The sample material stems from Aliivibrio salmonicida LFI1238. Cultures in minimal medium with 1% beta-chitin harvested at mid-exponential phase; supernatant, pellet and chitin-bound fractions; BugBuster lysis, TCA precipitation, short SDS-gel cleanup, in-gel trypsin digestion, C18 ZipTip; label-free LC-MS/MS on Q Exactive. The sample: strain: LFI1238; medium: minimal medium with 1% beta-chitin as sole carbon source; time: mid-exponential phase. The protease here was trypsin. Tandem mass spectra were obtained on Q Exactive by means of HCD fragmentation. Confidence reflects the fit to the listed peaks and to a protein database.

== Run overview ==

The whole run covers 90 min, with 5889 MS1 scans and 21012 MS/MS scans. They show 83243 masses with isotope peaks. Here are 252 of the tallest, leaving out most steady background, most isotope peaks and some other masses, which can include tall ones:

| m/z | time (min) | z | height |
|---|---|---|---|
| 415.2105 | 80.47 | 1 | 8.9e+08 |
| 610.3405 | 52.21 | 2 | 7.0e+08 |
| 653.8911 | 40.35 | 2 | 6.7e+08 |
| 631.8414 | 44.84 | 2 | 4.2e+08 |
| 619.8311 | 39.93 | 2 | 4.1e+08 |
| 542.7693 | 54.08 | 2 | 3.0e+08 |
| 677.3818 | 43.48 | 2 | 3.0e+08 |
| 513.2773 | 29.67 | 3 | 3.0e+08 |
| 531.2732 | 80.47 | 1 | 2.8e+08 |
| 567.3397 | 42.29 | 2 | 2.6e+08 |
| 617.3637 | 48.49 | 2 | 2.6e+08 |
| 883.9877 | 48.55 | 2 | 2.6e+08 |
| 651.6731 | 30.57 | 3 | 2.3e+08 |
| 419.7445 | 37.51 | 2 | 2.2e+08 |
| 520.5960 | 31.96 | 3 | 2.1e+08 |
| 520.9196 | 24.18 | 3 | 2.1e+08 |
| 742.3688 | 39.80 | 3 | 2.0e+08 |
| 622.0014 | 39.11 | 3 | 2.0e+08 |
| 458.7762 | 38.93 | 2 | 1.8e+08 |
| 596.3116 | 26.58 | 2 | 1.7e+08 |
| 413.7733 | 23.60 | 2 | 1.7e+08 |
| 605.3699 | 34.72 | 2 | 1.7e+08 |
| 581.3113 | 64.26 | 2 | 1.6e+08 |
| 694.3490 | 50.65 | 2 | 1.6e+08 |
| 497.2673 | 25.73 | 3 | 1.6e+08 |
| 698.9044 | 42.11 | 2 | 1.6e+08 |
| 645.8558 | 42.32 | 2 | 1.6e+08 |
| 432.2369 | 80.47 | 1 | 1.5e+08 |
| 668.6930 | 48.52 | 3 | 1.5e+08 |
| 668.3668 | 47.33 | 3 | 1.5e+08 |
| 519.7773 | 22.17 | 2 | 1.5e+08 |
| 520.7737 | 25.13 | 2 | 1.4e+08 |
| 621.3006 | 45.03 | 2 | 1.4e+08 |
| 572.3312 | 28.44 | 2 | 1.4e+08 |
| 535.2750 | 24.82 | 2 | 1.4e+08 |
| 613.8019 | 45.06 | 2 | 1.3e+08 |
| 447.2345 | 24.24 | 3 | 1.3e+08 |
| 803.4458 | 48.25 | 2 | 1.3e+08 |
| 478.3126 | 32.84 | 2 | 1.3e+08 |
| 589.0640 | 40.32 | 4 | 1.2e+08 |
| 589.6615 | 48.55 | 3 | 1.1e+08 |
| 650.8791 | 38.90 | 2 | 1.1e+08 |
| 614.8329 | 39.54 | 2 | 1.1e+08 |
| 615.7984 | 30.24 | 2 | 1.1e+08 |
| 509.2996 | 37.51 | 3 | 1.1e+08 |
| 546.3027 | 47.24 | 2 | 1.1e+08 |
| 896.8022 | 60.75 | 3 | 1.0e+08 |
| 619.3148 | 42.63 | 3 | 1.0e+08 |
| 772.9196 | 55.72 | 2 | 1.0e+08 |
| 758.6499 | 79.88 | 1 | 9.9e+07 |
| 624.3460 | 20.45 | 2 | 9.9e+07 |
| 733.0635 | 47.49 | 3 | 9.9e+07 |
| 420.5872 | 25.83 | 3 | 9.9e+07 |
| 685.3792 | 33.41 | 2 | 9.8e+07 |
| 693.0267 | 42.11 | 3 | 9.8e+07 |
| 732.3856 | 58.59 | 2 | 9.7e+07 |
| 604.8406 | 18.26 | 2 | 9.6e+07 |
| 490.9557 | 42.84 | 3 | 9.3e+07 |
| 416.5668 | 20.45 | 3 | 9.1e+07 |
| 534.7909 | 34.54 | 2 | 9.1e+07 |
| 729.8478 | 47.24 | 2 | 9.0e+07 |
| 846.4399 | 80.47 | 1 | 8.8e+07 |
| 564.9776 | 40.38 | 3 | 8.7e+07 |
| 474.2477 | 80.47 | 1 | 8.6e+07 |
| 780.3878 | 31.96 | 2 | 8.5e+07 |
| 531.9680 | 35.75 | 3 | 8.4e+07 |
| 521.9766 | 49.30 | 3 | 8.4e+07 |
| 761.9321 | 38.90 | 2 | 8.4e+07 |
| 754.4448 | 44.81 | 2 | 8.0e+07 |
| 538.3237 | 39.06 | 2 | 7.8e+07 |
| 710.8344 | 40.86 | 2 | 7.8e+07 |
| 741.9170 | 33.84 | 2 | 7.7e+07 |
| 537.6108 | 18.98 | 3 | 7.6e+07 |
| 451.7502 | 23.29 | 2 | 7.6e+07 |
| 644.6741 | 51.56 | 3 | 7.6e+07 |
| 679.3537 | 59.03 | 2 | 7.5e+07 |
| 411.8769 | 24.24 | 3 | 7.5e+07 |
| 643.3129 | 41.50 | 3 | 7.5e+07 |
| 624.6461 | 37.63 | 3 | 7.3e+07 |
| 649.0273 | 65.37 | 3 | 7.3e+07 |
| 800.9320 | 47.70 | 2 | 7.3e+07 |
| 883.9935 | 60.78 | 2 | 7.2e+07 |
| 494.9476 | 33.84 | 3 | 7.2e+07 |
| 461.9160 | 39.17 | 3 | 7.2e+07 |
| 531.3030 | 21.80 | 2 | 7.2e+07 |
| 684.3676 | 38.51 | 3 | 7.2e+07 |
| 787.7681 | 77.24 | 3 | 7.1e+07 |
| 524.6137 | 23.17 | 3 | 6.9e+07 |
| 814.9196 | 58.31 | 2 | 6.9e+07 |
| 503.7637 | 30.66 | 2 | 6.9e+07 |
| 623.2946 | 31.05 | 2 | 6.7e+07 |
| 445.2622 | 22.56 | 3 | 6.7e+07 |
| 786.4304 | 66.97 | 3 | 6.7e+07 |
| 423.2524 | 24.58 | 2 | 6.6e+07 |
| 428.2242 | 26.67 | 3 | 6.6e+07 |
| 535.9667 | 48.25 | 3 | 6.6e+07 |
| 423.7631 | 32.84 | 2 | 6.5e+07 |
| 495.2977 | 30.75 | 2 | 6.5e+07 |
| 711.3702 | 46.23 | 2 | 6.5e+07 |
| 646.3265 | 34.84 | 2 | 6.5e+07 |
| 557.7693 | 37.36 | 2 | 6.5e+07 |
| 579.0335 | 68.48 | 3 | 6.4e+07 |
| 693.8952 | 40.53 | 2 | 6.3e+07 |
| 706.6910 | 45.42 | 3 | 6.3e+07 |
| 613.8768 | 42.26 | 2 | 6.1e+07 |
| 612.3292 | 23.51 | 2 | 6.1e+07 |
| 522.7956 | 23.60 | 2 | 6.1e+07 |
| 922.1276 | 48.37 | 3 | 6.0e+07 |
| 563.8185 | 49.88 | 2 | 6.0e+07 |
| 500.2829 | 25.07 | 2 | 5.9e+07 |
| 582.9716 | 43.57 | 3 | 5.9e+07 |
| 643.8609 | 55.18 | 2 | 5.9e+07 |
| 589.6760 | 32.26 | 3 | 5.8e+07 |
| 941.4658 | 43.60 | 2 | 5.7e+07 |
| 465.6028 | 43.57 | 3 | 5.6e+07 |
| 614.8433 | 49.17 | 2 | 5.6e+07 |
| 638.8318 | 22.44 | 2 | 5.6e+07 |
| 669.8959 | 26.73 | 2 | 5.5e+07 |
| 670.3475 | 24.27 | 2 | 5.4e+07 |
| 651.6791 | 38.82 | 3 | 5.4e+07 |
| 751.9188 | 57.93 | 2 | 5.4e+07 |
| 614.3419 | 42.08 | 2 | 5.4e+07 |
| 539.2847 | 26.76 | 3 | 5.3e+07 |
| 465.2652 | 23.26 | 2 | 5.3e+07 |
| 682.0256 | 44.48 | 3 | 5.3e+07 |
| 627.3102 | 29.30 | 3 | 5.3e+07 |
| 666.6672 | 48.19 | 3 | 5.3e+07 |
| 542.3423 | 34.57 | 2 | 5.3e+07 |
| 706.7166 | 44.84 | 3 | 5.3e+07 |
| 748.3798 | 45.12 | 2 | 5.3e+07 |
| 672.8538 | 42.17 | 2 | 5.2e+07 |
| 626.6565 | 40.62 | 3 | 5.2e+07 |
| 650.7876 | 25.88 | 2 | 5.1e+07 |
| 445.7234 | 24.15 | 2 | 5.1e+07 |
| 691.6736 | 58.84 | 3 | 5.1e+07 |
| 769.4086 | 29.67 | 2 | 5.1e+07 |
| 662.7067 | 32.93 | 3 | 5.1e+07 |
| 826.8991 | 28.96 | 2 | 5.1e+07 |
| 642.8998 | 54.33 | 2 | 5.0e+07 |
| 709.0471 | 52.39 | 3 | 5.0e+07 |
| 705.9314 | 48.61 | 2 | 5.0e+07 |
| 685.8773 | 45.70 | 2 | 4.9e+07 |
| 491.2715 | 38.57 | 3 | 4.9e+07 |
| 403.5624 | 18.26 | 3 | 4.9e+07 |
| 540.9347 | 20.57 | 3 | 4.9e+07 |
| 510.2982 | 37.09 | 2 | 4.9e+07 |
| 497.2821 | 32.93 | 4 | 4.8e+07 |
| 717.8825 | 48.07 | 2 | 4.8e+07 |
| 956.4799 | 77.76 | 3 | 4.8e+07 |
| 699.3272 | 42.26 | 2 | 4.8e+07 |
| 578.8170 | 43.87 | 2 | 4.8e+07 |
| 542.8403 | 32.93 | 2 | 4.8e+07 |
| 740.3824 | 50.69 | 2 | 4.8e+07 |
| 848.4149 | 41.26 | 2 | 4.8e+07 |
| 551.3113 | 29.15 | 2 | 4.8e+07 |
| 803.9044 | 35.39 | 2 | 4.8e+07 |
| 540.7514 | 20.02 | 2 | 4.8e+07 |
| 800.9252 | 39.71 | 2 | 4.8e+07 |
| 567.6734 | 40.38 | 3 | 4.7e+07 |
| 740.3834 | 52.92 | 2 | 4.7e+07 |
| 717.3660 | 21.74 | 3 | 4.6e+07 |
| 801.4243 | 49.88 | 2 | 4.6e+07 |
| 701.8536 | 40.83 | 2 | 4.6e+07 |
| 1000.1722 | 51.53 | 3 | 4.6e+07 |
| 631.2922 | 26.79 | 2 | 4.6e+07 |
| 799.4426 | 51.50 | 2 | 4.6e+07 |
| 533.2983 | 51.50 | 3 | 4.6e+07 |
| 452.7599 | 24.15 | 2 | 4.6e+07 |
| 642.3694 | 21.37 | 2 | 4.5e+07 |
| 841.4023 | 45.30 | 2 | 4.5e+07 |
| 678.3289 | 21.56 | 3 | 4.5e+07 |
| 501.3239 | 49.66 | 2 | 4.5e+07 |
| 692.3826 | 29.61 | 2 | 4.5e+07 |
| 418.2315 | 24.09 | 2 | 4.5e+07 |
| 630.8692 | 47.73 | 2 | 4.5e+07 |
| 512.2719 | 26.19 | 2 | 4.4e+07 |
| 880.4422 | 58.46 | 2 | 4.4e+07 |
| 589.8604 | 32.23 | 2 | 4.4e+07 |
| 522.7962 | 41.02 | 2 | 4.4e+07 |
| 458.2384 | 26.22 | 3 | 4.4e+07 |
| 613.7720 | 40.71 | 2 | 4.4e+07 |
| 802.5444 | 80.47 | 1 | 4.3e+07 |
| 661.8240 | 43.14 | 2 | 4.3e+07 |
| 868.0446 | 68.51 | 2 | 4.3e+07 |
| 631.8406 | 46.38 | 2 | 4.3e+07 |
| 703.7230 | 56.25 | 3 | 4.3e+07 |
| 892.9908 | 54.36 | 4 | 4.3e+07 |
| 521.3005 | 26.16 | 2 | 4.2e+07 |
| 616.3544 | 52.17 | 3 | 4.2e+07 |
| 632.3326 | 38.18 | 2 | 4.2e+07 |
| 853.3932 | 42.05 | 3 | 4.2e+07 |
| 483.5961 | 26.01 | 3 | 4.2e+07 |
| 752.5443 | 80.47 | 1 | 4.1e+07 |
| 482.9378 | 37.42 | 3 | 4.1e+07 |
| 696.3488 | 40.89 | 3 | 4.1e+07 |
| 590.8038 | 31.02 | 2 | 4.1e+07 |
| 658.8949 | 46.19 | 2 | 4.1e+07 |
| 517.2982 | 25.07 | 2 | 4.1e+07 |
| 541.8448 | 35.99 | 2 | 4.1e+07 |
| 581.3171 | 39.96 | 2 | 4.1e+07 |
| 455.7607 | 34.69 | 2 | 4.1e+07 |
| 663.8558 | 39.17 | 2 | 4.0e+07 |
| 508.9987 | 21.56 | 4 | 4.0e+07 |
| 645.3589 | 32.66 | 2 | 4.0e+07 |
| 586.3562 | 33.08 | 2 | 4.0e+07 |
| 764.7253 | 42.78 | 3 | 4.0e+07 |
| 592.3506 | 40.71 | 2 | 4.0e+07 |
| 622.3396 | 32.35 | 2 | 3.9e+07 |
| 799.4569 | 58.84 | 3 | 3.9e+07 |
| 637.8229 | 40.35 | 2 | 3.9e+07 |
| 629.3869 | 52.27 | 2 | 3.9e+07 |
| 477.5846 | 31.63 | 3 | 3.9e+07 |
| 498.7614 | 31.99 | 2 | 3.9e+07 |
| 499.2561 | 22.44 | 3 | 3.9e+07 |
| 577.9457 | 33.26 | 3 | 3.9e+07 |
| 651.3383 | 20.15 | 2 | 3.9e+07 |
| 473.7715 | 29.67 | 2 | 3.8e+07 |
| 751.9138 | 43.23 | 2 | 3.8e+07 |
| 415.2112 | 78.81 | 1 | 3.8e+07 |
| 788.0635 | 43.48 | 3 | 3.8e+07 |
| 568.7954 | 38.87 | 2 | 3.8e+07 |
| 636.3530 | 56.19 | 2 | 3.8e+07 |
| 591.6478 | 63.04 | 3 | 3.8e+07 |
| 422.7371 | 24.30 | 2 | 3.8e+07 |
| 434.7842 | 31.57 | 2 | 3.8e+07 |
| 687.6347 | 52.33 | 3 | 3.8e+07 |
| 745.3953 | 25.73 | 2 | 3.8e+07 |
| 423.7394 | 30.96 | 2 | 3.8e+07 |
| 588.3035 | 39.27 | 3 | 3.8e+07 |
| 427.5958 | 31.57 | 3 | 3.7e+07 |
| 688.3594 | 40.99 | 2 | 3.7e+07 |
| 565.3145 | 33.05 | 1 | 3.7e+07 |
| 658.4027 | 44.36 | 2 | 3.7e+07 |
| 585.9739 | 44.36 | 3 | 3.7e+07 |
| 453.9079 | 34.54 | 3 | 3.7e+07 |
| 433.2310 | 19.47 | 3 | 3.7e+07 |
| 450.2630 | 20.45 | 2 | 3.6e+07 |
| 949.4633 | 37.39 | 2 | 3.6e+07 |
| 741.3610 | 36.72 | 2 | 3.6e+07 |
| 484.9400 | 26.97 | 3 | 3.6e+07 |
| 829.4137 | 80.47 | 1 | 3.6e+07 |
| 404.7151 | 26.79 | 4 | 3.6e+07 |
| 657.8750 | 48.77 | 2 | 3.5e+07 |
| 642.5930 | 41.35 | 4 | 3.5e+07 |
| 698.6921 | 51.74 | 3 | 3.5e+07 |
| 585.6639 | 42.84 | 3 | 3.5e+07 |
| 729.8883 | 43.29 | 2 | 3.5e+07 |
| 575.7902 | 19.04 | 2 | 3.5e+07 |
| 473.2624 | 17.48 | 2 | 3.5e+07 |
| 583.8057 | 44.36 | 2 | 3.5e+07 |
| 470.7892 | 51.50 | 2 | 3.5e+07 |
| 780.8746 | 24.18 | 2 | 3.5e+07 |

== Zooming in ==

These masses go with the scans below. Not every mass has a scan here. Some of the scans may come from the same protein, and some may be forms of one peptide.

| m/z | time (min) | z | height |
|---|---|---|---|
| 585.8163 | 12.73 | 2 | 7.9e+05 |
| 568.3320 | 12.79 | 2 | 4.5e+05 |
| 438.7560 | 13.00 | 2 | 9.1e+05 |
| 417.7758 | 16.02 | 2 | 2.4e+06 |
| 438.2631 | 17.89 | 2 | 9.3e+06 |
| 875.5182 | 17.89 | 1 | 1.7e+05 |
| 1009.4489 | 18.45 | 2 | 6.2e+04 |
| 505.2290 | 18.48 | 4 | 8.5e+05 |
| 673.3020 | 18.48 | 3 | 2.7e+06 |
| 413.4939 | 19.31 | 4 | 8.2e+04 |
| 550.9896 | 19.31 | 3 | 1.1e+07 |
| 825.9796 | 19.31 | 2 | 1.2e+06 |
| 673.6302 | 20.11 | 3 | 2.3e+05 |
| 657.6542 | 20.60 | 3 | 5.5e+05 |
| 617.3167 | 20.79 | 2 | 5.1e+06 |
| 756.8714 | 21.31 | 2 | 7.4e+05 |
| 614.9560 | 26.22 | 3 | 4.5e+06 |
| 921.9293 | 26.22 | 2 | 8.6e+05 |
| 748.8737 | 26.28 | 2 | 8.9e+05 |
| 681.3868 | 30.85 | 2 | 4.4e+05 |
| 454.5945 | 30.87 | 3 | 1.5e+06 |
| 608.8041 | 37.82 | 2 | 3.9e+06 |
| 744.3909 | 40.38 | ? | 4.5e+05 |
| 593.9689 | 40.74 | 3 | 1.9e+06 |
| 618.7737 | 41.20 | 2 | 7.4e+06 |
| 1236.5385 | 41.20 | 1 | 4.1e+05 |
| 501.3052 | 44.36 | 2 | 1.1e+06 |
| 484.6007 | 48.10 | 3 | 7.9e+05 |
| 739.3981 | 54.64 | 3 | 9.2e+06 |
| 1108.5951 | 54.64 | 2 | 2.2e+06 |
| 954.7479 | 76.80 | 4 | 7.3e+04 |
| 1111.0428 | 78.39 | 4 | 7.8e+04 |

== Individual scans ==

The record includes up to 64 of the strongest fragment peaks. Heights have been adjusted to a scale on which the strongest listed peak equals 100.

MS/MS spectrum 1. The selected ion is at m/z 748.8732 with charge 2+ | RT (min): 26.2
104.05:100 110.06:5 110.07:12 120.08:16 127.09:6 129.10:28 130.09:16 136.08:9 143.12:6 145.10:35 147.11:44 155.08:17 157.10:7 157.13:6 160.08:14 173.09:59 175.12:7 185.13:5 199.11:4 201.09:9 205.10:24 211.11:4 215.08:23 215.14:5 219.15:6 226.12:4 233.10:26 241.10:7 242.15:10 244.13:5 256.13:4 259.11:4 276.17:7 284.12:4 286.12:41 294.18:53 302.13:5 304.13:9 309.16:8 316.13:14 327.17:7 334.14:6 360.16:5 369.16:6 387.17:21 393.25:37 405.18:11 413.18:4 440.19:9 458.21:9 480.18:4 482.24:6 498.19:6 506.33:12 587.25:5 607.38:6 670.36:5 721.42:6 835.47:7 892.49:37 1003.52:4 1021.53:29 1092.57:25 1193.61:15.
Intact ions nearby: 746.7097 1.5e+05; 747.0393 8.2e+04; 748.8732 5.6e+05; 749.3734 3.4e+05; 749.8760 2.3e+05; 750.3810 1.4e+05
Call: ATMTAEGNNTIVFK
Match confidence: 0.99
From: Large ribosomal subunit protein uL23 (rplW, B6EPS7)
Peak labels:
M immonium 104.05
b2 173.09
y2 294.18
y1 147.11
b3-H2O 286.12
y8 892.49
y3 393.25
a2 145.10
y9 1021.53
y1-H2O 129.10
int(TM) 233.10
y10 1092.57
int(TM-CO) 205.10
int(TM-H2O) 215.08
b4-H2O 387.17
b2-H2O 155.08
y1-NH3 130.09
F immonium 120.08
y11 1193.61
int(TMT-H2O) 316.13
y4 506.33
b4 405.18
b3 304.13
int(AE) 201.09
b5-H2O 458.21
y2-H2O 276.17
y7 835.47
int(TMT) 334.14
y5 607.38
y6 721.42
int(TAE) 302.13
int(TI) 215.14
b6-H2O 587.25
y9-H2O 1003.52
int(TAE-H2O) 284.12

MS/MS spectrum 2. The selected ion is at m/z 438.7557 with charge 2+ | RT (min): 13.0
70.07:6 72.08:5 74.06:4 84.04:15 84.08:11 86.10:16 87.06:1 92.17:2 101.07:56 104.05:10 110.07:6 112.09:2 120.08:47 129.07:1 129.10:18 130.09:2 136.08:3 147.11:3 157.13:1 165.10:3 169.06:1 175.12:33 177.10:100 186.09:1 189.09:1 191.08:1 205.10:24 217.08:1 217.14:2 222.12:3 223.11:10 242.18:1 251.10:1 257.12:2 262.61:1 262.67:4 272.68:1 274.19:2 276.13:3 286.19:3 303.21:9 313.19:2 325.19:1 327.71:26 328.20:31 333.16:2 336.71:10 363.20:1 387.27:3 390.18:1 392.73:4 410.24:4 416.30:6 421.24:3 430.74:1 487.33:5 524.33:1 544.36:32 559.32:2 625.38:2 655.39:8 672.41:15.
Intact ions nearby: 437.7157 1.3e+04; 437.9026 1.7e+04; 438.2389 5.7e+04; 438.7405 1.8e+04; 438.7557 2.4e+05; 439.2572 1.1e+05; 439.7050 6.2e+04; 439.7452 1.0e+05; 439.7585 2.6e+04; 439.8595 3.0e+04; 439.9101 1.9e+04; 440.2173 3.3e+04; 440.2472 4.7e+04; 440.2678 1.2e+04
Call: GFQGAIKR
Match confidence: 0.99
From: Large ribosomal subunit protein uL3 (rplC, B6EPS5)
Peak labels:
a2 177.10
Q immonium 101.07
F immonium 120.08
y1 175.12
y5 544.36
y6-NH3^2 328.20
b2 205.10
L/I immonium 86.10
Q-NH3 immonium 84.04
y6 672.41
K-NH3 immonium 84.08
y6^2 336.71
y2 303.21
y6-NH3 655.39
y3 416.30
y4 487.33
y7^2 410.24
int(FQ) 276.13
y2-NH3 286.19
b3 333.16
int(QGA) 257.12
R-NH3 immonium 112.09
int(IK) 242.18
int(GA) 129.07
int(QG) 186.09
b4 390.18
y5^2 272.68

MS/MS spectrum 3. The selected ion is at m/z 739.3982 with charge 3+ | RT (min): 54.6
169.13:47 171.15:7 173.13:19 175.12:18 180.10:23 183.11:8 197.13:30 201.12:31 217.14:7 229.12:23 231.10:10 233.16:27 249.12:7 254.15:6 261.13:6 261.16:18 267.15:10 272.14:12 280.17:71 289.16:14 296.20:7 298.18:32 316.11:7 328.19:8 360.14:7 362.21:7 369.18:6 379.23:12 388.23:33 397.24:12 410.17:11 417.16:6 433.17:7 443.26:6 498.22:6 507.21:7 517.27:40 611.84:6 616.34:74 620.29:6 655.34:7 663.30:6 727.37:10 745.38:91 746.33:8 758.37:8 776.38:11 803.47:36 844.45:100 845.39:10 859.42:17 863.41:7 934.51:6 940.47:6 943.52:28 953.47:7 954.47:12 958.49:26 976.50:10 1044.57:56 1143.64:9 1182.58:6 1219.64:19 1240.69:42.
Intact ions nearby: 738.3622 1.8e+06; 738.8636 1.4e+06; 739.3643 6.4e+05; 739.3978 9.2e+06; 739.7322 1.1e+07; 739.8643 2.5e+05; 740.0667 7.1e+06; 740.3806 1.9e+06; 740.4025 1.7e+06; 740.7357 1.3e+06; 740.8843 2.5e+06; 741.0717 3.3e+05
Call: IFTEEGVSIPVTVVEVEVNR
Match confidence: 0.99
From: Large ribosomal subunit protein uL3 (rplC, B6EPS5)
Peak labels:
y7 844.45
y6 745.38
y5 616.34
int(SIP-H2O) 280.17
y9 1044.57
int(PV-CO) 169.13
y11 1240.69
y4 517.27
y3 388.23
int(SIP) 298.18
int(SI) 201.12
int(PV) 197.13
y8 943.52
a2 233.16
b9-H2O 958.49
int(VE) 229.12
int(SI-CO) 173.13
b2 261.16
y1 175.12
y2 289.16
y2-NH3 272.14
int(VSIP) 397.24
b7 776.38
y6-H2O 727.37
b9 976.50
int(TE) 231.10
y10 1143.64
int(SI-H2O) 183.11
b7-H2O 758.37
int(VVE) 328.19
int(TEE) 360.14
int(FTEE) 507.21
int(EEG) 316.11
int(FT) 249.12
b8 863.41
b3 362.21
y11-H2O^2 611.84
int(TEEG) 417.16
b5 620.29
Another precursor seems to contribute: IM[Oxidation]GDLMPELGFLK (2+), giving b2 261.13, b4 433.17, y7 803.47, y8 934.51, y11 1219.64

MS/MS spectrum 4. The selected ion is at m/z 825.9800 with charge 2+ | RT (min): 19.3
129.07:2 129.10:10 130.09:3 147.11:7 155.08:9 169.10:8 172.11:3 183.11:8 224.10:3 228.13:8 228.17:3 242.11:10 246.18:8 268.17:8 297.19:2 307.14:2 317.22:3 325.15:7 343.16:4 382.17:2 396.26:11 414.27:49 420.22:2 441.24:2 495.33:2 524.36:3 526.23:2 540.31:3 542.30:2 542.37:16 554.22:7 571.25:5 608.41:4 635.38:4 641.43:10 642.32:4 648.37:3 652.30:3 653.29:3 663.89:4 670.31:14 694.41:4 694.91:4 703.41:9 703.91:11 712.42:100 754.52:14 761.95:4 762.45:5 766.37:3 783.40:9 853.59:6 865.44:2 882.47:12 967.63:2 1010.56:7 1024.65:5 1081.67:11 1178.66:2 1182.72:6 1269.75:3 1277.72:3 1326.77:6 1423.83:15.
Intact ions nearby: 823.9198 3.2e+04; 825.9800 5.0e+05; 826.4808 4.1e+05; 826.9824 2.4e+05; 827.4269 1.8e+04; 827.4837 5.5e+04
Call: GAVPGSTGGNVIVKPAVK
Match confidence: 0.99
From: Large ribosomal subunit protein uL3 (rplC, B6EPS5)
Peak labels:
y15^2 712.42
y4 414.27
y5 542.37
y15 1423.83
y7 754.52
y11 1081.67
y4-H2O 396.26
y15-H2O^2+i 703.91
y1-H2O 129.10
y6 641.43
int(PGS) 242.11
y15-H2O^2 703.41
int(PG) 155.08
int(AVP) 268.17
y2 246.18
b3 228.13
int(PA) 169.10
y1 147.11
y12 1182.72
y8 853.59
y14 1326.77
y10 1024.65
y16^2+i 762.45
y14^2 663.89
y16^2 761.95
int(PGST) 343.16
y13^2 635.38
y13 1269.75
y2-H2O 228.17
y3 317.22
y1-NH3 130.09
int(PGS-H2O) 224.10
int(KPA) 297.19
y9 967.63
b2 129.07

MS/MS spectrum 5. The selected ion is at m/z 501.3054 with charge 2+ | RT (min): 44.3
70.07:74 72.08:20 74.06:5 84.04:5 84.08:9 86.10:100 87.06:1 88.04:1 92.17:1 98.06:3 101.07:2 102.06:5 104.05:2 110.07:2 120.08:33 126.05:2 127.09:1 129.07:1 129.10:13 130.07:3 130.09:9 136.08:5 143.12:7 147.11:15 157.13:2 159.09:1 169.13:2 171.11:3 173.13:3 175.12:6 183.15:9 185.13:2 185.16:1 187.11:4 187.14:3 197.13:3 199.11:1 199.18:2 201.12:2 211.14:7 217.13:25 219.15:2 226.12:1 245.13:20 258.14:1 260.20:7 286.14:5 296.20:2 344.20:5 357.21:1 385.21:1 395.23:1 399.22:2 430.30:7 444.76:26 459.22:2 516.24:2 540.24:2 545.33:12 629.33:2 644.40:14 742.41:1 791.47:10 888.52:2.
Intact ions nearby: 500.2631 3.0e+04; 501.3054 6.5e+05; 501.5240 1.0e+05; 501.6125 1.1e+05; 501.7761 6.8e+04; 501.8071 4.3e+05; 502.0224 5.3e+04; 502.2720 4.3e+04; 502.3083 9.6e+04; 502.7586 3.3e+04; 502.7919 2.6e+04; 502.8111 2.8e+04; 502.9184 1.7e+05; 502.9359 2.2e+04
Call: none found

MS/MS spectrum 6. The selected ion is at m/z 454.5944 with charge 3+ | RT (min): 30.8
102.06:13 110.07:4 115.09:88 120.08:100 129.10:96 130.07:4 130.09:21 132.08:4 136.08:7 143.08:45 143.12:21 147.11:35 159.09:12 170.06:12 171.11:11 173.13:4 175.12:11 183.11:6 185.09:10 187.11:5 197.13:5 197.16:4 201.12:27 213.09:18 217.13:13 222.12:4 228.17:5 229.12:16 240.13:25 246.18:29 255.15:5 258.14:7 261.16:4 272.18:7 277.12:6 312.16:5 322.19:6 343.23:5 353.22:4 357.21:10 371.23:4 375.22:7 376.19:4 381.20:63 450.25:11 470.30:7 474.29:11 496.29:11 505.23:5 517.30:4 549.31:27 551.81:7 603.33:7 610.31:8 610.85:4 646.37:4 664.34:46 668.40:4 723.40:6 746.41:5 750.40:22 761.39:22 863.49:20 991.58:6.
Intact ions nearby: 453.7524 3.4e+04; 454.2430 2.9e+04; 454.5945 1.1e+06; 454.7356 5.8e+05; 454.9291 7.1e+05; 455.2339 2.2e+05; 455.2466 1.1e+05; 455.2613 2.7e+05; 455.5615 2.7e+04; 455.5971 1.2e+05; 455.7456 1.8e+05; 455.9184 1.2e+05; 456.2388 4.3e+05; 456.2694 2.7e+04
Call: AAVEKLFEVEVK
Match confidence: 0.99
From: Large ribosomal subunit protein uL23 (rplW, B6EPS7)
Peak labels:
F immonium 120.08
y1-H2O 129.10
a2 115.09
b2 143.08
y1 147.11
y2 246.18
int(VE-CO) 201.12
int(EK-H2O) 240.13
y6 750.40
y1-NH3 130.09
int(AV-CO) 143.12
y7 863.49
int(VE) 229.12
E immonium 102.06
y8^2 496.29
int(AV) 171.11
y4 474.29
y3-H2O 357.21
y5 603.33
int(EK) 258.14
y3 375.22
int(VEKL) 470.30
y9-H2O^2 551.81
int(FE) 277.12
y8 991.58
int(FEVE) 505.23
y2-H2O 228.17
int(EKL) 371.23
int(LF) 261.16
int(FEV) 376.19
int(EKL-H2O) 353.22
Another precursor seems to contribute: FPDVQFR (2+), giving y1 175.12, y2 322.19, y3 450.25, y4 549.31, y5 664.34, y6 761.39

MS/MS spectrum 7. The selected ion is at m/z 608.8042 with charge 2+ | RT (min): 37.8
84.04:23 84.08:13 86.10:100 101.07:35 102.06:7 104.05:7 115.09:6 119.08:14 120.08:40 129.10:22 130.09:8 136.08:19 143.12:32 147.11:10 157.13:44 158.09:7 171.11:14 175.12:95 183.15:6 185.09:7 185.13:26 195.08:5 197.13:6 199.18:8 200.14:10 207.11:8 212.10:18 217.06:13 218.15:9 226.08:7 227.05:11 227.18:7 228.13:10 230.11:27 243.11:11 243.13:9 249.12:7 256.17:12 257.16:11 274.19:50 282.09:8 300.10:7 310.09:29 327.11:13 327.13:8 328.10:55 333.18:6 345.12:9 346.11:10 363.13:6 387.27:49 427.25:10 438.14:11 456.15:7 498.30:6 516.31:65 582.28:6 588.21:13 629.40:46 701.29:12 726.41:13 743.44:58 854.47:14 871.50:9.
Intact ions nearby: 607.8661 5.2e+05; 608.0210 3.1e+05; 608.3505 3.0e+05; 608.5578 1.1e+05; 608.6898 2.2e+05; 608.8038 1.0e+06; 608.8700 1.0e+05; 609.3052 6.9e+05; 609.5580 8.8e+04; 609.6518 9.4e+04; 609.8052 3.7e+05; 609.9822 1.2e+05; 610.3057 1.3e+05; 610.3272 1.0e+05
Call: C[Pyro-carbamidomethyl]TTQNLEIVR
Match confidence: 0.75
From: Large ribosomal subunit protein uL3 (rplC, B6EPS5), if the peptide is right
Peak labels:
L/I immonium 86.10
y1 175.12
y4 516.31
y6 743.44
b3-H2O 328.10
y2 274.19
y3 387.27
y5 629.40
Q immonium 101.07
int(TQ) 230.11
E-H2O immonium 84.04
int(TQ-H2O) 212.10
y7-NH3 854.47
y6-NH3 726.41
b5 588.21
a2 217.06
b6 701.29
int(QN) 243.11
b2-H2O 227.05
y2-NH3 257.16
int(NL) 228.13
int(NL-CO) 200.14
b3 346.11
y7-H2O^2 427.25
y7 871.50
int(LE) 243.13
E immonium 102.06
y1-NH3 158.09
b4-H2O 456.15
y4-H2O 498.30

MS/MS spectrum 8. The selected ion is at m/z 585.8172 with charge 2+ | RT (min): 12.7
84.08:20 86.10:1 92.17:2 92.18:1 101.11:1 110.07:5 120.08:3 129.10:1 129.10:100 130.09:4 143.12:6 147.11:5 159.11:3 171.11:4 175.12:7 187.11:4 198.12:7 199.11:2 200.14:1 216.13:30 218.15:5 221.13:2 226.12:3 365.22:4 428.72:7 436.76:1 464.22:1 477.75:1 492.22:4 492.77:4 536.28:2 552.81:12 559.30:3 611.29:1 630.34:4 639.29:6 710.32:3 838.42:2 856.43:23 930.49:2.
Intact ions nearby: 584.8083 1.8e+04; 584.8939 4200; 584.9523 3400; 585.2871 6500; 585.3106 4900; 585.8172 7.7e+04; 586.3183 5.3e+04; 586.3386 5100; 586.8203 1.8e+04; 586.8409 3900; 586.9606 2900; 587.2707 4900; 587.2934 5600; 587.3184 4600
Call: VSKPEAGHFAK
Match confidence: 0.99
From: Large ribosomal subunit protein uL3 (rplC, B6EPS5)
Peak labels:
y1-H2O 129.10
y8 856.43
K-NH3 immonium 84.08
y8^2 428.72
int(PEAGHF) 639.29
y1 147.11
y2 218.15
H immonium 110.07
int(PEAGH) 492.22
y1-NH3 130.09
y9^2 492.77
y3 365.22
y6 630.34
b2 187.11
a2 159.11
y5 559.30
F immonium 120.08
y8-H2O 838.42
y10^2 536.28
K immonium 101.11
y2-H2O 200.14

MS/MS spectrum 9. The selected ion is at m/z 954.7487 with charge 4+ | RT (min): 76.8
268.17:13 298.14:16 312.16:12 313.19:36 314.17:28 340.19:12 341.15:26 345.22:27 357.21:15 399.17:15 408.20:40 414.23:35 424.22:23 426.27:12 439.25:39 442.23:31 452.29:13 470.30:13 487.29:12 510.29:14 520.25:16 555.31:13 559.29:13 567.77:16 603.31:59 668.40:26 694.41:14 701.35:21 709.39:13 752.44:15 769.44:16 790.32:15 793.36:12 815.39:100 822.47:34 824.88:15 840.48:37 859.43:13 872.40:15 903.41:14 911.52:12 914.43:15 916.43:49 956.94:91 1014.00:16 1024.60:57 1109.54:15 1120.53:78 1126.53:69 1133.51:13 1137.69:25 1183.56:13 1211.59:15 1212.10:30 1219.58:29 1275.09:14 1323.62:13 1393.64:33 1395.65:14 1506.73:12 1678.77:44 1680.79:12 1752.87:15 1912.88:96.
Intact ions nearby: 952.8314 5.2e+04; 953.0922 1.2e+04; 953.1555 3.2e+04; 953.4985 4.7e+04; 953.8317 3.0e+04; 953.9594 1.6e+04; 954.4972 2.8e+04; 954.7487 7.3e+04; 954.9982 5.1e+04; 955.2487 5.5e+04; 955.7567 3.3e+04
Call: AGIAEILTAIAILQANPEIPHGDIC[Carbamidomethyl]IGFTPDEEIGR as its M+1 isotope
Match confidence: 0.95
From: Peptidase T (pepT, B6ER23)
Peak labels:
y7 815.39
y17 1912.88
y17^2 956.94
y10 1120.53
y20^2 1126.53
y5 603.31
b11 1024.60
y8 916.43
y15 1678.77
y7^2 408.20
b9 840.48
b4 313.19
a5 414.23
b9-H2O 822.47
y12 1393.64
b5 442.23
int(IAE) 314.17
y3 345.22
b7 668.40
int(NPE) 341.15
b12 1137.69
b5-H2O 424.22
int(PHGDI) 520.25
b8 769.44
int(TAIA) 357.21
y21^2 1183.56
b6 555.31
y13 1506.73
int(PEI) 340.19
int(AILQ) 426.27

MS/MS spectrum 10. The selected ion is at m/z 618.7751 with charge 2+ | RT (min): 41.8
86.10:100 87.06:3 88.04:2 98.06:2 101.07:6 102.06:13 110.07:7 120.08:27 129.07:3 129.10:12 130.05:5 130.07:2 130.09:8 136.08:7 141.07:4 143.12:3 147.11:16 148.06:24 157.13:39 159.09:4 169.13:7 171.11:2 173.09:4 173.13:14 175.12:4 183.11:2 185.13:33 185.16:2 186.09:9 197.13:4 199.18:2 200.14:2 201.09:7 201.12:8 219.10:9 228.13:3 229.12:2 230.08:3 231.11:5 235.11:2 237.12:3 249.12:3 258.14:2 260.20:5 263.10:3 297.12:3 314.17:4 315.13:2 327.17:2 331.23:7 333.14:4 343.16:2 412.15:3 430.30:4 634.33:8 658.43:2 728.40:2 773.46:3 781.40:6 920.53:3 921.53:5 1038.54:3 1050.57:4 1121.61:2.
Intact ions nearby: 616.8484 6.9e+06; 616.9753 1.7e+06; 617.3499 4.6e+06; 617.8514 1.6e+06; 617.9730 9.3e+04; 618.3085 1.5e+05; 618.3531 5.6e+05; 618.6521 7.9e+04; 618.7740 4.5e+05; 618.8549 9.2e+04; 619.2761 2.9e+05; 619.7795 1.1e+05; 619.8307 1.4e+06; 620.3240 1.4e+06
Call: EGQDLDFVGGAE
Match confidence: 0.90
From: Large ribosomal subunit protein uL23 (rplW, B6EPS7)
Peak labels:
L/I immonium 86.10
F immonium 120.08
y1 148.06
a1 102.06
int(GGA) 186.09
y2 219.10
y2-H2O 201.09
Q immonium 101.07
y1-H2O 130.05
y4 333.14
b3-H2O 297.12
b4-H2O 412.15
D immonium 88.04
b3 315.13

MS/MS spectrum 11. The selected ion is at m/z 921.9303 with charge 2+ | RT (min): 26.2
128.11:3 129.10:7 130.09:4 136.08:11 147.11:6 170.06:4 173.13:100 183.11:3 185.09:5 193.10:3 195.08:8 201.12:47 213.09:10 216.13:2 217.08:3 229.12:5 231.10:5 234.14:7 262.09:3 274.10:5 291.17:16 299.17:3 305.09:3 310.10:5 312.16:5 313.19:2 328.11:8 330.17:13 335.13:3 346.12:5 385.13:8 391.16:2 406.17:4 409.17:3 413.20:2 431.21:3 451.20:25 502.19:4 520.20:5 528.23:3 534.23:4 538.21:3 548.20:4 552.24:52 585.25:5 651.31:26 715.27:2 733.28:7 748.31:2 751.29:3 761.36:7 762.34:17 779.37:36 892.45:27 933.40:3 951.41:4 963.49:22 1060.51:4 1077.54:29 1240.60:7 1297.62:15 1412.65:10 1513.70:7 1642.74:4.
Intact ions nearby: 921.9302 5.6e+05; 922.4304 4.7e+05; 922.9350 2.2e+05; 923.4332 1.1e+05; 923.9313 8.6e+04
Call: TVETDGYNAIQVTC[Carbamidomethyl]GSK
Match confidence: 0.99
From: Large ribosomal subunit protein uL3 (rplC, B6EPS5)
Peak labels:
a2 173.13
y5 552.24
b2 201.12
y7 779.37
y10 1077.54
y8 892.45
y6 651.31
y4 451.20
y9 963.49
y7-NH3 762.34
y3 291.17
y12 1297.62
b3 330.17
Y immonium 136.08
int(ET-H2O) 213.09
y13 1412.65
int(ETD-H2O) 328.11
y14 1513.70
y2 234.14
y7-H2O 761.36
y1-H2O 129.10
y11 1240.60
y1 147.11
b3-H2O 312.16
int(ETD) 346.12
int(ET) 231.10
b6-H2O 585.25
int(VE) 229.12
int(TDG) 274.10
y15 1642.74
y10-NH3 1060.51
y1-NH3 130.09
int(GYNA) 406.17
b9 951.41
y5-H2O 534.23
b2-H2O 183.11
b9-H2O 933.40
int(TC[Carbamidomethyl]) 262.09
b4 431.21
int(C[Carbamidomethyl]GS) 305.09
int(TD) 217.08
int(NAI) 299.17
b5-H2O 528.23
int(GYN) 335.13
b7-H2O 748.31
b4-H2O 413.20
y2-H2O 216.13
int(AIQ) 313.19

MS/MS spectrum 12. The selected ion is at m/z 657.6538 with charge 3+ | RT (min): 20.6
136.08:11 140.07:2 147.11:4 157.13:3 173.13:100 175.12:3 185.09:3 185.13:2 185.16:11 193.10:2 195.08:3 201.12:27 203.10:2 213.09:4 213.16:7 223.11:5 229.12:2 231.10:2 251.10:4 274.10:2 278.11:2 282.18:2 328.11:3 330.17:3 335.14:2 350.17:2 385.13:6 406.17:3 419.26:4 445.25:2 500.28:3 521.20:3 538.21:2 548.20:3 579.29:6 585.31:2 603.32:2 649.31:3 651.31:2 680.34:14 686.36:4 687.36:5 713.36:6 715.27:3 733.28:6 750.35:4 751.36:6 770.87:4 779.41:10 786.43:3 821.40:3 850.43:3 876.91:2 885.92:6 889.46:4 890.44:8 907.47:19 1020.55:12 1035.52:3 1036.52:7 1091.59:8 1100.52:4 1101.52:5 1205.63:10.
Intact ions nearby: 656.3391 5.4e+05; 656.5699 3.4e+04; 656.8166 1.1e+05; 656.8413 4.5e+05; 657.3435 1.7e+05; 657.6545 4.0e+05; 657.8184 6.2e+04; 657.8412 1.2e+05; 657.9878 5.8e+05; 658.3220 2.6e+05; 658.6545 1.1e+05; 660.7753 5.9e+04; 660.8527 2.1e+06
Compared with scan 11, the neutral mass is about 128.09 Da heavier. Shared peaks include that scan's b2, b3 and y1. Shifted by that mass: that scan's y3 to 419.26 (y4 here), y4 to 579.29 (y5 here), y5 to 680.34 (y6 here), y6 to 779.41 (y7 here), y7 to 907.47 (y8 here).
Call: TVETDGYNAIQVTC[Carbamidomethyl]GSKK
Match confidence: 0.99
From: Large ribosomal subunit protein uL3 (rplC, B6EPS5)
Peak labels:
a2 173.13
b2 201.12
y8 907.47
y6 680.34
y9 1020.55
Y immonium 136.08
y7 779.41
y11 1205.63
y8-NH3 890.44
y10 1091.59
y13^2 713.36
y5 579.29
y16^2 885.92
int(ET-H2O) 213.09
y1 147.11
y14^2 770.87
y8-H2O 889.46
y4 419.26
y15^2 821.40
b3 330.17
int(AI-CO) 157.13
int(GYNA) 406.17
int(YN) 278.11
y16-H2O^2 876.91
int(AI) 185.13
int(TDG) 274.10
int(ET-CO) 203.10
int(ET) 231.10
y11^2 603.32
int(VE) 229.12
int(GYN) 335.14

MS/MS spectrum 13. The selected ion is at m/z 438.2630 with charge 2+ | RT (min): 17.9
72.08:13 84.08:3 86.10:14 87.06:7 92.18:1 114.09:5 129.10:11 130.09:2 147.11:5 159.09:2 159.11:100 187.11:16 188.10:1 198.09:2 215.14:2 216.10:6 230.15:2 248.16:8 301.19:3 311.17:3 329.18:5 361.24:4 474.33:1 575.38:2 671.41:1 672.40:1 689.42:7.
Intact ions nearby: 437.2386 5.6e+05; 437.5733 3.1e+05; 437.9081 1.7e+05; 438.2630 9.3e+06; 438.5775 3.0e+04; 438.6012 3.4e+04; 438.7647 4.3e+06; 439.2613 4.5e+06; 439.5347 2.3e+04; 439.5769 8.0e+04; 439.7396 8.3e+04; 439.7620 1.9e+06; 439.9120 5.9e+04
Call: SVNTLITK
Match confidence: 0.99
From: Large ribosomal subunit protein uL23 (rplW, B6EPS7)
Peak labels:
a2 159.11
b2 187.11
L/I immonium 86.10
V immonium 72.08
y1-H2O 129.10
y2 248.16
N immonium 87.06
y6 689.42
int(NT) 216.10
y1 147.11
int(NTL) 329.18
y3 361.24
int(NTL-H2O) 311.17
K-NH3 immonium 84.08
y1-NH3 130.09
int(TL) 215.14
y5 575.38
int(NT-H2O) 198.09
y2-H2O 230.15
y6-NH3 672.40
y4 474.33
int(NT-CO) 188.10
y6-H2O 671.41

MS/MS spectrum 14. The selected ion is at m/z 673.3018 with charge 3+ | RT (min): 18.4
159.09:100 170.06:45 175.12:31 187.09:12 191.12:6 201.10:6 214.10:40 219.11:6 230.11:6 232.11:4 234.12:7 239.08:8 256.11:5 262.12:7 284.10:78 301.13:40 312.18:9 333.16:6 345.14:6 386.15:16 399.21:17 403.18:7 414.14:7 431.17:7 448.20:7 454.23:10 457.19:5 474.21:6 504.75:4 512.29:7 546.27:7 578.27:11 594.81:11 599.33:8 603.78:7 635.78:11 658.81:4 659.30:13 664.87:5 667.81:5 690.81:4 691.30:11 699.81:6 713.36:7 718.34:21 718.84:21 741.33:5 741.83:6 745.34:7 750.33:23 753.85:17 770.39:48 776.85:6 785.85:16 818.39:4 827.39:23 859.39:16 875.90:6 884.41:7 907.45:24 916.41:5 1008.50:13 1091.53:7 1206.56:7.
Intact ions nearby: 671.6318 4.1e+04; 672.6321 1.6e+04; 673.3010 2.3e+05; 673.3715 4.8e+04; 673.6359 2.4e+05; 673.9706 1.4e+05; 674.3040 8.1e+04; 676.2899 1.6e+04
Call: WNFATQDM[Oxidation]THGNSLSHR
Match confidence: 0.99
From: Large ribosomal subunit protein uL3 (rplC, B6EPS5)
Peak labels:
W immonium 159.09
b2-NH3 284.10
y7 770.39
b2 301.13
y1 175.12
y8 907.45
y13^2 750.33
y15-CH4SO^2 827.39
y13-CH4SO^2+i 718.84
y13-CH4SO^2 718.34
y3 399.21
y14-CH4SO^2 753.85
y15^2 859.39
y14^2 785.85
int(M[Oxidation]TH) 386.15
y9 1008.50
y11^2 635.78
y12-NH3^2 691.30
y10^2 578.27
y8^2 454.23
y2 312.18
y5 599.33
y11-CH4SO^2 603.78
y4 512.29
y6 713.36
y10-CH4SO^2 546.27
y16-CH4SO^2 884.41
b3-NH3 431.17
int(NF) 262.12
y10-CH4SO 1091.53
b3 448.20
y11-CH4SO 1206.56
int(NF-CO) 234.12
int(FA-CO) 191.12
int(FA) 219.11
y12^2 699.81
int(TQ) 230.11
int(NFA) 333.16
y14-H2O^2 776.85
y13-NH3^2 741.83
int(TQD) 345.14
y13-H2O^2 741.33
y12-CH4SO^2 667.81
y16^2 916.41
y9^2 504.75
y12-H2O^2 690.81

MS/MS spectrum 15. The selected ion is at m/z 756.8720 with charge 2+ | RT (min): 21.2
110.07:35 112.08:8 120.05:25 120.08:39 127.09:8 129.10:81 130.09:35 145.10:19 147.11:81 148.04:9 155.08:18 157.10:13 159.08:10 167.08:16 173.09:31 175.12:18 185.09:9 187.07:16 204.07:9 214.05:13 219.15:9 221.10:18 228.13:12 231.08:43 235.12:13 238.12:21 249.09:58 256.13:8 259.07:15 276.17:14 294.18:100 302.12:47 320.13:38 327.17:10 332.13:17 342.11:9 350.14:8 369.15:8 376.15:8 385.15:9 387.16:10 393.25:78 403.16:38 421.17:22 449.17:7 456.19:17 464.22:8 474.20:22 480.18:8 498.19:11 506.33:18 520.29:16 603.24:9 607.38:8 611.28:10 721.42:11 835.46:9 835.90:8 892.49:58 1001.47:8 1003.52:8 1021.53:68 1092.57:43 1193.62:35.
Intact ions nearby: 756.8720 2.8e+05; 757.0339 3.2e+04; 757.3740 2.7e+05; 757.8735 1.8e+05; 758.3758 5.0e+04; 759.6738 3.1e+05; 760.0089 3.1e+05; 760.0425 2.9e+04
Against scan 1, the neutral mass is about 16.00 Da heavier. The peaks in common include scan 1's y4, y5, y6, y7, y8, y9, y10 and y11. Shifted by that mass: that scan's b3 to 320.13, b4 to 421.17.
Call: ATM[Oxidation]TAEGNNTIVFK
Match confidence: 0.99
From: Large ribosomal subunit protein uL23 (rplW, B6EPS7)
Peak labels:
y2 294.18
y1 147.11
y1-H2O 129.10
y3 393.25
y9 1021.53
int(TM[Oxidation]) 249.09
y8 892.49
b3-H2O 302.12
int(TM[Oxidation]-H2O) 231.08
y10 1092.57
F immonium 120.08
b3 320.13
b4-H2O 403.16
y1-NH3 130.09
y11 1193.62
b2 173.09
b4 421.17
b5-H2O 474.20
a2 145.10
b2-H2O 155.08
int(TM[Oxidation]-CO) 221.10
y4 506.33
int(TM[Oxidation]T-H2O) 332.13
int(EG) 187.07
y2-H2O 276.17
y6 721.42
int(EG-CO) 159.08
int(GNNT) 387.16
y7 835.46
b6-H2O 603.24
y5 607.38
y9-H2O 1003.52
b3-CH4SO 256.13
int(TM[Oxidation]T) 350.14
int(M[Oxidation]TAE) 449.17

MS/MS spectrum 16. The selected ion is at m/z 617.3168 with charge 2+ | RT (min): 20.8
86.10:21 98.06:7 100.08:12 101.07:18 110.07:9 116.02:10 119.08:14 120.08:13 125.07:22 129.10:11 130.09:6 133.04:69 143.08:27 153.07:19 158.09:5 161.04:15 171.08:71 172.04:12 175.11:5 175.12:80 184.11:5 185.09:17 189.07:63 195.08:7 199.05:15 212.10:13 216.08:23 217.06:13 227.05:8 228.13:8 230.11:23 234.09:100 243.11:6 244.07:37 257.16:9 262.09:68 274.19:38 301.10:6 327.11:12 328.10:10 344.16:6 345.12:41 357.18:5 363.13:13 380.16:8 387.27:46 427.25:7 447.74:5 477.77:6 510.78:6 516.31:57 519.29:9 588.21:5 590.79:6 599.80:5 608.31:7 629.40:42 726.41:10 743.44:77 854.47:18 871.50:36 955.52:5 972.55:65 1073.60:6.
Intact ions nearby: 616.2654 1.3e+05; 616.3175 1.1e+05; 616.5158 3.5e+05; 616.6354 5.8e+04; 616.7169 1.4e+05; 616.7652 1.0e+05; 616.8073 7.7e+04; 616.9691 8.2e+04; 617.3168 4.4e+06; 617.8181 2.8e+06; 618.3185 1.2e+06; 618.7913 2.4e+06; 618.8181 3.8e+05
Call: C[Carbamidomethyl]TTQNLEIVR
Match confidence: 0.99
From: Large ribosomal subunit protein uL3 (rplC, B6EPS5)
Peak labels:
a2 234.09
y1 175.12
y6 743.44
a1 133.04
b2 262.09
y8 972.55
y4 516.31
y3 387.27
y5 629.40
b3-H2O 345.12
y2 274.19
b2-H2O 244.07
y7 871.50
int(TQ) 230.11
L/I immonium 86.10
y7-NH3 854.47
Q immonium 101.07
b3 363.13
int(TQ-H2O) 212.10
y6-NH3 726.41
y2-NH3 257.16
int(NL) 228.13
prec-H2O^2 608.31
y7-H2O^2 427.25
int(QN) 243.11
y8-H2O^2 477.77
int(TQN) 344.16
y9 1073.60
y8-NH3 955.52
y1-NH3 158.09
int(NLE) 357.18
b5-NH3 588.21

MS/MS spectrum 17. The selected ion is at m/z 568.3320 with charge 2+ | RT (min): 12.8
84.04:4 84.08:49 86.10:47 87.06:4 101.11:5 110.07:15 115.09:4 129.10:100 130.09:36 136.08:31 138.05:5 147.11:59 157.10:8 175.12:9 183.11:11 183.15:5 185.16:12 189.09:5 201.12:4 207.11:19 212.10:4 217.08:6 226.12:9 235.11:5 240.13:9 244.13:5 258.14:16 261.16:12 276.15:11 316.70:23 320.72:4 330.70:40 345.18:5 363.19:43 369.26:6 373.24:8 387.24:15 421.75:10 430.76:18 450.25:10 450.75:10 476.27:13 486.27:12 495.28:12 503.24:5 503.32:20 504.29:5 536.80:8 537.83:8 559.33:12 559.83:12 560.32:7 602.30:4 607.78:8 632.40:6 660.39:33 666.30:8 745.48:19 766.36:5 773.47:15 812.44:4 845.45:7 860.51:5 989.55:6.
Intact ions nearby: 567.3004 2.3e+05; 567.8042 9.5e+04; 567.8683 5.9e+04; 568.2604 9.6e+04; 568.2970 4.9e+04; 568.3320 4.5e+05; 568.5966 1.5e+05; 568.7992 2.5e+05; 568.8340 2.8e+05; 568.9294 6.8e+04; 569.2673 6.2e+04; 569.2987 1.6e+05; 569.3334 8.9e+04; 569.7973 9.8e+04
Call: VLRGPHISEK
Match confidence: 0.99
From: Large ribosomal subunit protein uL23 (rplW, B6EPS7)
Peak labels:
y1-H2O 129.10
y1 147.11
K-NH3 immonium 84.08
L/I immonium 86.10
y3 363.19
b6^2 330.70
y1-NH3 130.09
b6 660.39
a7 745.48
b8^2 430.76
y2-H2O 258.14
b7^2 387.24
H immonium 110.07
b7 773.47
y4 476.27
b9^2 495.28
b9-H2O^2 486.27
prec-H2O^2+i 559.83
prec-H2O^2 559.33
a2 185.16
int(IS-H2O) 183.11
y2 276.15
b8-H2O^2 421.75
a6 632.40
b9 989.55
b3 369.26
int(SE) 217.08
int(SE-CO) 189.09
b8 860.51
K immonium 101.11
y3-H2O 345.18
E-H2O immonium 84.04
int(IS) 201.12

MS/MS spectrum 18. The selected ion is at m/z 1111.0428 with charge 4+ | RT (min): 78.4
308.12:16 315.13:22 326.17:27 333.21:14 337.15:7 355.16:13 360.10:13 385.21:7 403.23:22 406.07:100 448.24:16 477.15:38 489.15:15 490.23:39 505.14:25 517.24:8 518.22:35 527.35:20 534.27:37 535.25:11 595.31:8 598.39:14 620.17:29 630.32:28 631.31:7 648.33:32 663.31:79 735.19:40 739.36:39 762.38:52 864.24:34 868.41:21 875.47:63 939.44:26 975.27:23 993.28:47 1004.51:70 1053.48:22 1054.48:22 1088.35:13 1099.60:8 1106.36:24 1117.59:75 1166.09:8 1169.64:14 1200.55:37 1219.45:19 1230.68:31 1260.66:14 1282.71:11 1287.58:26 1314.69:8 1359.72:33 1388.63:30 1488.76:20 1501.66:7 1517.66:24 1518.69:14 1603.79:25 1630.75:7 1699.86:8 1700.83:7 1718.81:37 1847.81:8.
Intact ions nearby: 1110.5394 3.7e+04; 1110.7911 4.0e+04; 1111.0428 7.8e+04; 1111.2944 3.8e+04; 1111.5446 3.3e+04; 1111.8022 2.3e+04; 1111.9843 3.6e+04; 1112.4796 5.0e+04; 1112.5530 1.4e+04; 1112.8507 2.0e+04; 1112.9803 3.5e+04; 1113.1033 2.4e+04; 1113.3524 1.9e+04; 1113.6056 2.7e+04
Call: no peptide assigned

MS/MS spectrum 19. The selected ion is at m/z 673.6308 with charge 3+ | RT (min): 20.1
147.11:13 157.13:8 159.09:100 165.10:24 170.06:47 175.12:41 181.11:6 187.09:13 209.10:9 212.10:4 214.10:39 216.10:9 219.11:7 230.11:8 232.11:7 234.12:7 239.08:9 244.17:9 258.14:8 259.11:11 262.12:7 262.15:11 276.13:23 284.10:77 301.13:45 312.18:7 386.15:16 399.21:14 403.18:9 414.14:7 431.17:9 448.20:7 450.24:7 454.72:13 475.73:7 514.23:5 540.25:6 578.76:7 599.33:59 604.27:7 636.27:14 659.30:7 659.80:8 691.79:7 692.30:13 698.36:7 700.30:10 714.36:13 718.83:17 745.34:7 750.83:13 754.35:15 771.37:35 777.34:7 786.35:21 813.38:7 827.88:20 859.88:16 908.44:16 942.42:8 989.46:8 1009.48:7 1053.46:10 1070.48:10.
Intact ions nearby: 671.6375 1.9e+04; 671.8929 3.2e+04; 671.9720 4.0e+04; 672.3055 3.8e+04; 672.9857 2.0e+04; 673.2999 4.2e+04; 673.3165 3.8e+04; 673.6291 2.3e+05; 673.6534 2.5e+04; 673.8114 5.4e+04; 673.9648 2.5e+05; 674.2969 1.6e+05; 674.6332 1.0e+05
Compared with scan 14, the neutral mass is about 0.99 Da heavier. Shared peaks include that scan's b2, b3, y1, y2, y3 and y5. Moved by the same mass, divided by the ion's charge: scan 14's y6 to 714.36, y7 to 771.37, y8 to 908.44, y8^2 to 454.72, y9 to 1009.48.
Call: WNFATQDM[Oxidation]THGN[Deamidated]SLSHR
Match confidence: 0.99
From: Large ribosomal subunit protein uL3 (rplC, B6EPS5)
Peak labels:
W immonium 159.09
b2-NH3 284.10
y5 599.33
b2 301.13
y1 175.12
y7 771.37
y14^2 786.35
y15-CH4SO^2 827.88
y13-CH4SO^2 718.83
y8 908.44
int(M[Oxidation]TH) 386.15
y15^2 859.88
y7-NH3 754.35
y3 399.21
y11^2 636.27
y13^2 750.83
y6 714.36
y8^2 454.72
y12^2 700.30
b3-NH3 431.17
int(TQ) 230.11
y9 1009.48
int(FA) 219.11
y14-H2O^2 777.34
b3 448.20
y12-NH3^2 691.79
y2 312.18
int(NF-CO) 234.12
y11-CH4SO^2 604.27
int(NF) 262.12
y10^2 578.76
int(TQ-H2O) 212.10

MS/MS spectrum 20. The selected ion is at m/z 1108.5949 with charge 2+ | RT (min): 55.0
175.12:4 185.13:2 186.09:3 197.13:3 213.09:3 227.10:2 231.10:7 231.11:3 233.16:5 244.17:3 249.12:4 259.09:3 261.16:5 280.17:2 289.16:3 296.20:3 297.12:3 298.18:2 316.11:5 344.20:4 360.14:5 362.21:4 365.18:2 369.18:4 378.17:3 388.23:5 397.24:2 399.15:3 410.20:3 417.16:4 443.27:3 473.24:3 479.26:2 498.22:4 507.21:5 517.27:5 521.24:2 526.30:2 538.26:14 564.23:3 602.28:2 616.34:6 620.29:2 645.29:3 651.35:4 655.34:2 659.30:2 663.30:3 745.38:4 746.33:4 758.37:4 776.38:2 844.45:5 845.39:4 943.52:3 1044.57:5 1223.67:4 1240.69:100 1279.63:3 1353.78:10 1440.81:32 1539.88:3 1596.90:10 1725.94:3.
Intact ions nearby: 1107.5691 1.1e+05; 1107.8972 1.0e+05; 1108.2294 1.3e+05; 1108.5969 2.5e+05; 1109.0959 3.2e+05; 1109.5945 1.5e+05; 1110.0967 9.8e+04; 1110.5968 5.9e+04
Same neutral mass as scan 3, at another charge and at about the same time. The peaks in common include scan 3's y3, y4, y5, y6, y7, y8, y9 and y11.
Call: IFTEEGVSIPVTVVEVEVNR
Match confidence: 0.99
From: Large ribosomal subunit protein uL3 (rplC, B6EPS5)
Peak labels:
y11 1240.69
y13 1440.81
y15 1596.90
y12 1353.78
int(TE) 231.10
y5 616.34
int(TEE) 360.14
b2 261.16
a2 233.16
y7 844.45
int(EEG) 316.11
y3 388.23
y4 517.27
y9 1044.57
int(FTEE) 507.21
int(TEEG) 417.16
int(FT) 249.12
y6 745.38
b3-H2O 344.20
y11-NH3 1223.67
b3 362.21
y1 175.12
b7-H2O 758.37
y8 943.52
y14 1539.88
int(PV) 197.13
b4-H2O 473.24
int(EE) 259.09
y16 1725.94
int(FTE) 378.17
int(TE-H2O) 213.09
y2 289.16
int(FT-H2O) 231.11
b6-H2O 659.30
int(SIP) 298.18
b5-H2O 602.28
b5 620.29
b7 776.38
int(VSIP) 397.24
int(SIP-H2O) 280.17

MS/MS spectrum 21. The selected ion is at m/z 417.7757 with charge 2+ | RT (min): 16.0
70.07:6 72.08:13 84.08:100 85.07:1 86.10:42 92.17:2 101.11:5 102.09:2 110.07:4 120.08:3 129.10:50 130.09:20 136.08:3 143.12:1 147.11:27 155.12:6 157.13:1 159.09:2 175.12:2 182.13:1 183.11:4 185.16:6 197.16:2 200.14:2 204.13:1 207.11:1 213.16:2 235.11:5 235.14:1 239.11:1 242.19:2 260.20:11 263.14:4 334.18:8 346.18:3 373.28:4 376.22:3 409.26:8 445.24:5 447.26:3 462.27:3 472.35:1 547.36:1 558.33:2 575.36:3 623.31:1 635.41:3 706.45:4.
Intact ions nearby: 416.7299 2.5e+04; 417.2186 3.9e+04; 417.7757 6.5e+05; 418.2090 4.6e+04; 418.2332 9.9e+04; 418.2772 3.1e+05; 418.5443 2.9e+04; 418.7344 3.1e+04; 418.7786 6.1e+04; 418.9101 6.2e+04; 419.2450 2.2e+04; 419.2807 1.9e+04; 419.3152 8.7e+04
Call: KAYVILK
Match confidence: 0.99
From: Large ribosomal subunit protein uL23 (rplW, B6EPS7)
Peak labels:
K-NH3 immonium 84.08
y1-H2O 129.10
L/I immonium 86.10
y1 147.11
y1-NH3 130.09
V immonium 72.08
y2 260.20
prec-NH3^2 409.26
int(AYV) 334.18
int(VI-CO) 185.16
int(AY) 235.11
a1 101.11
b4-NH3 445.24
b2-NH3 183.11
int(YV) 263.14
y6 706.45
y3 373.28
Y immonium 136.08
b4 462.27
y5 635.41
int(AYVI) 447.26
b5 575.36
int(YVI) 376.22
b3-NH3 346.18
y2-H2O 242.19
int(VI) 213.16
b2 200.14
b5-NH3 558.33
y4 472.35
int(YV-CO) 235.14
a5 547.36
b2-H2O 182.13
int(AY-CO) 207.11

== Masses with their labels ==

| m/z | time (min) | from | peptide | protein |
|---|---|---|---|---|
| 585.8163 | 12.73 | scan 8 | VSKPEAGHFAK | rplC |
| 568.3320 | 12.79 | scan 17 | VLRGPHISEK | rplW |
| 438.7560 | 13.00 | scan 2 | GFQGAIKR | rplC |
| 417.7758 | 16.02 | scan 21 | KAYVILK | rplW |
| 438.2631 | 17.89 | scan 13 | SVNTLITK | rplW |
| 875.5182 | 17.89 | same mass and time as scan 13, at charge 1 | SVNTLITK | rplW |
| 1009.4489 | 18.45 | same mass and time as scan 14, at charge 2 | WNFATQDM[Oxidation]THGNSLSHR | rplC |
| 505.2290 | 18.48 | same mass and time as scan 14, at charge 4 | WNFATQDM[Oxidation]THGNSLSHR | rplC |
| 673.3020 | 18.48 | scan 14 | WNFATQDM[Oxidation]THGNSLSHR | rplC |
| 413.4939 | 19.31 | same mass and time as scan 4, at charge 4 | GAVPGSTGGNVIVKPAVK | rplC |
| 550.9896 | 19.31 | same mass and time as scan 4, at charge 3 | GAVPGSTGGNVIVKPAVK | rplC |
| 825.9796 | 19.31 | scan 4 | GAVPGSTGGNVIVKPAVK | rplC |
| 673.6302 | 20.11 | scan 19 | WNFATQDM[Oxidation]THGN[Deamidated]SLSHR | rplC |
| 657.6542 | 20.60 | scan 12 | TVETDGYNAIQVTC[Carbamidomethyl]GSKK | rplC |
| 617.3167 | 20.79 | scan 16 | C[Carbamidomethyl]TTQNLEIVR | rplC |
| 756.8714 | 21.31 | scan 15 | ATM[Oxidation]TAEGNNTIVFK | rplW |
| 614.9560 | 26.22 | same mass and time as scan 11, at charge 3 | TVETDGYNAIQVTC[Carbamidomethyl]GSK | rplC |
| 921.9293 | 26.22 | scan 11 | TVETDGYNAIQVTC[Carbamidomethyl]GSK | rplC |
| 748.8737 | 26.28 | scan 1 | ATMTAEGNNTIVFK | rplW |
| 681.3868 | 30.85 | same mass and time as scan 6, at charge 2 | AAVEKLFEVEVK | rplW |
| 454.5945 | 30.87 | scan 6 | AAVEKLFEVEVK | rplW |
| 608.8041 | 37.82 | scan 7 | C[Pyro-carbamidomethyl]TTQNLEIVR (uncertain) | rplC, if the peptide is right |
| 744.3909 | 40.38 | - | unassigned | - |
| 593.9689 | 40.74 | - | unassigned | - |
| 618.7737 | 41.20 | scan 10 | EGQDLDFVGGAE | rplW |
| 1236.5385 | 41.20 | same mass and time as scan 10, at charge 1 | EGQDLDFVGGAE | rplW |
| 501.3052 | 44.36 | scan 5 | unassigned | - |
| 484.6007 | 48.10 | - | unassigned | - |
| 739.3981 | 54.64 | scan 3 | IFTEEGVSIPVTVVEVEVNR | rplC |
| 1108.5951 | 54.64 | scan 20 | IFTEEGVSIPVTVVEVEVNR | rplC |
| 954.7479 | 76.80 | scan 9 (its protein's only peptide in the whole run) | AGIAEILTAIAILQANPEIPHGDIC[Carbamidomethyl]IGFTPDEEIGR as its M+1 isotope | pepT (rests on one peptide) |
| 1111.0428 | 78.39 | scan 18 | unassigned | - |

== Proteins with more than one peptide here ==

- Scans 1, 6, 10, 13, 15, 17 and 21: 6 peptides of Large ribosomal subunit protein uL23 (rplW, B6EPS7). These scans cover residues 10-33, 45-64 and 82-100 of its 100 residues.
- Scans 2, 3, 4, 8, 11, 12, 14, 16, 19 and 20: 8 peptides of Large ribosomal subunit protein uL3 (rplC, B6EPS5). These scans cover residues 14-33, 39-56, 60-70, 117-141, 170-179 and 191-208 of its 209 residues. Scan 7 may belong here too.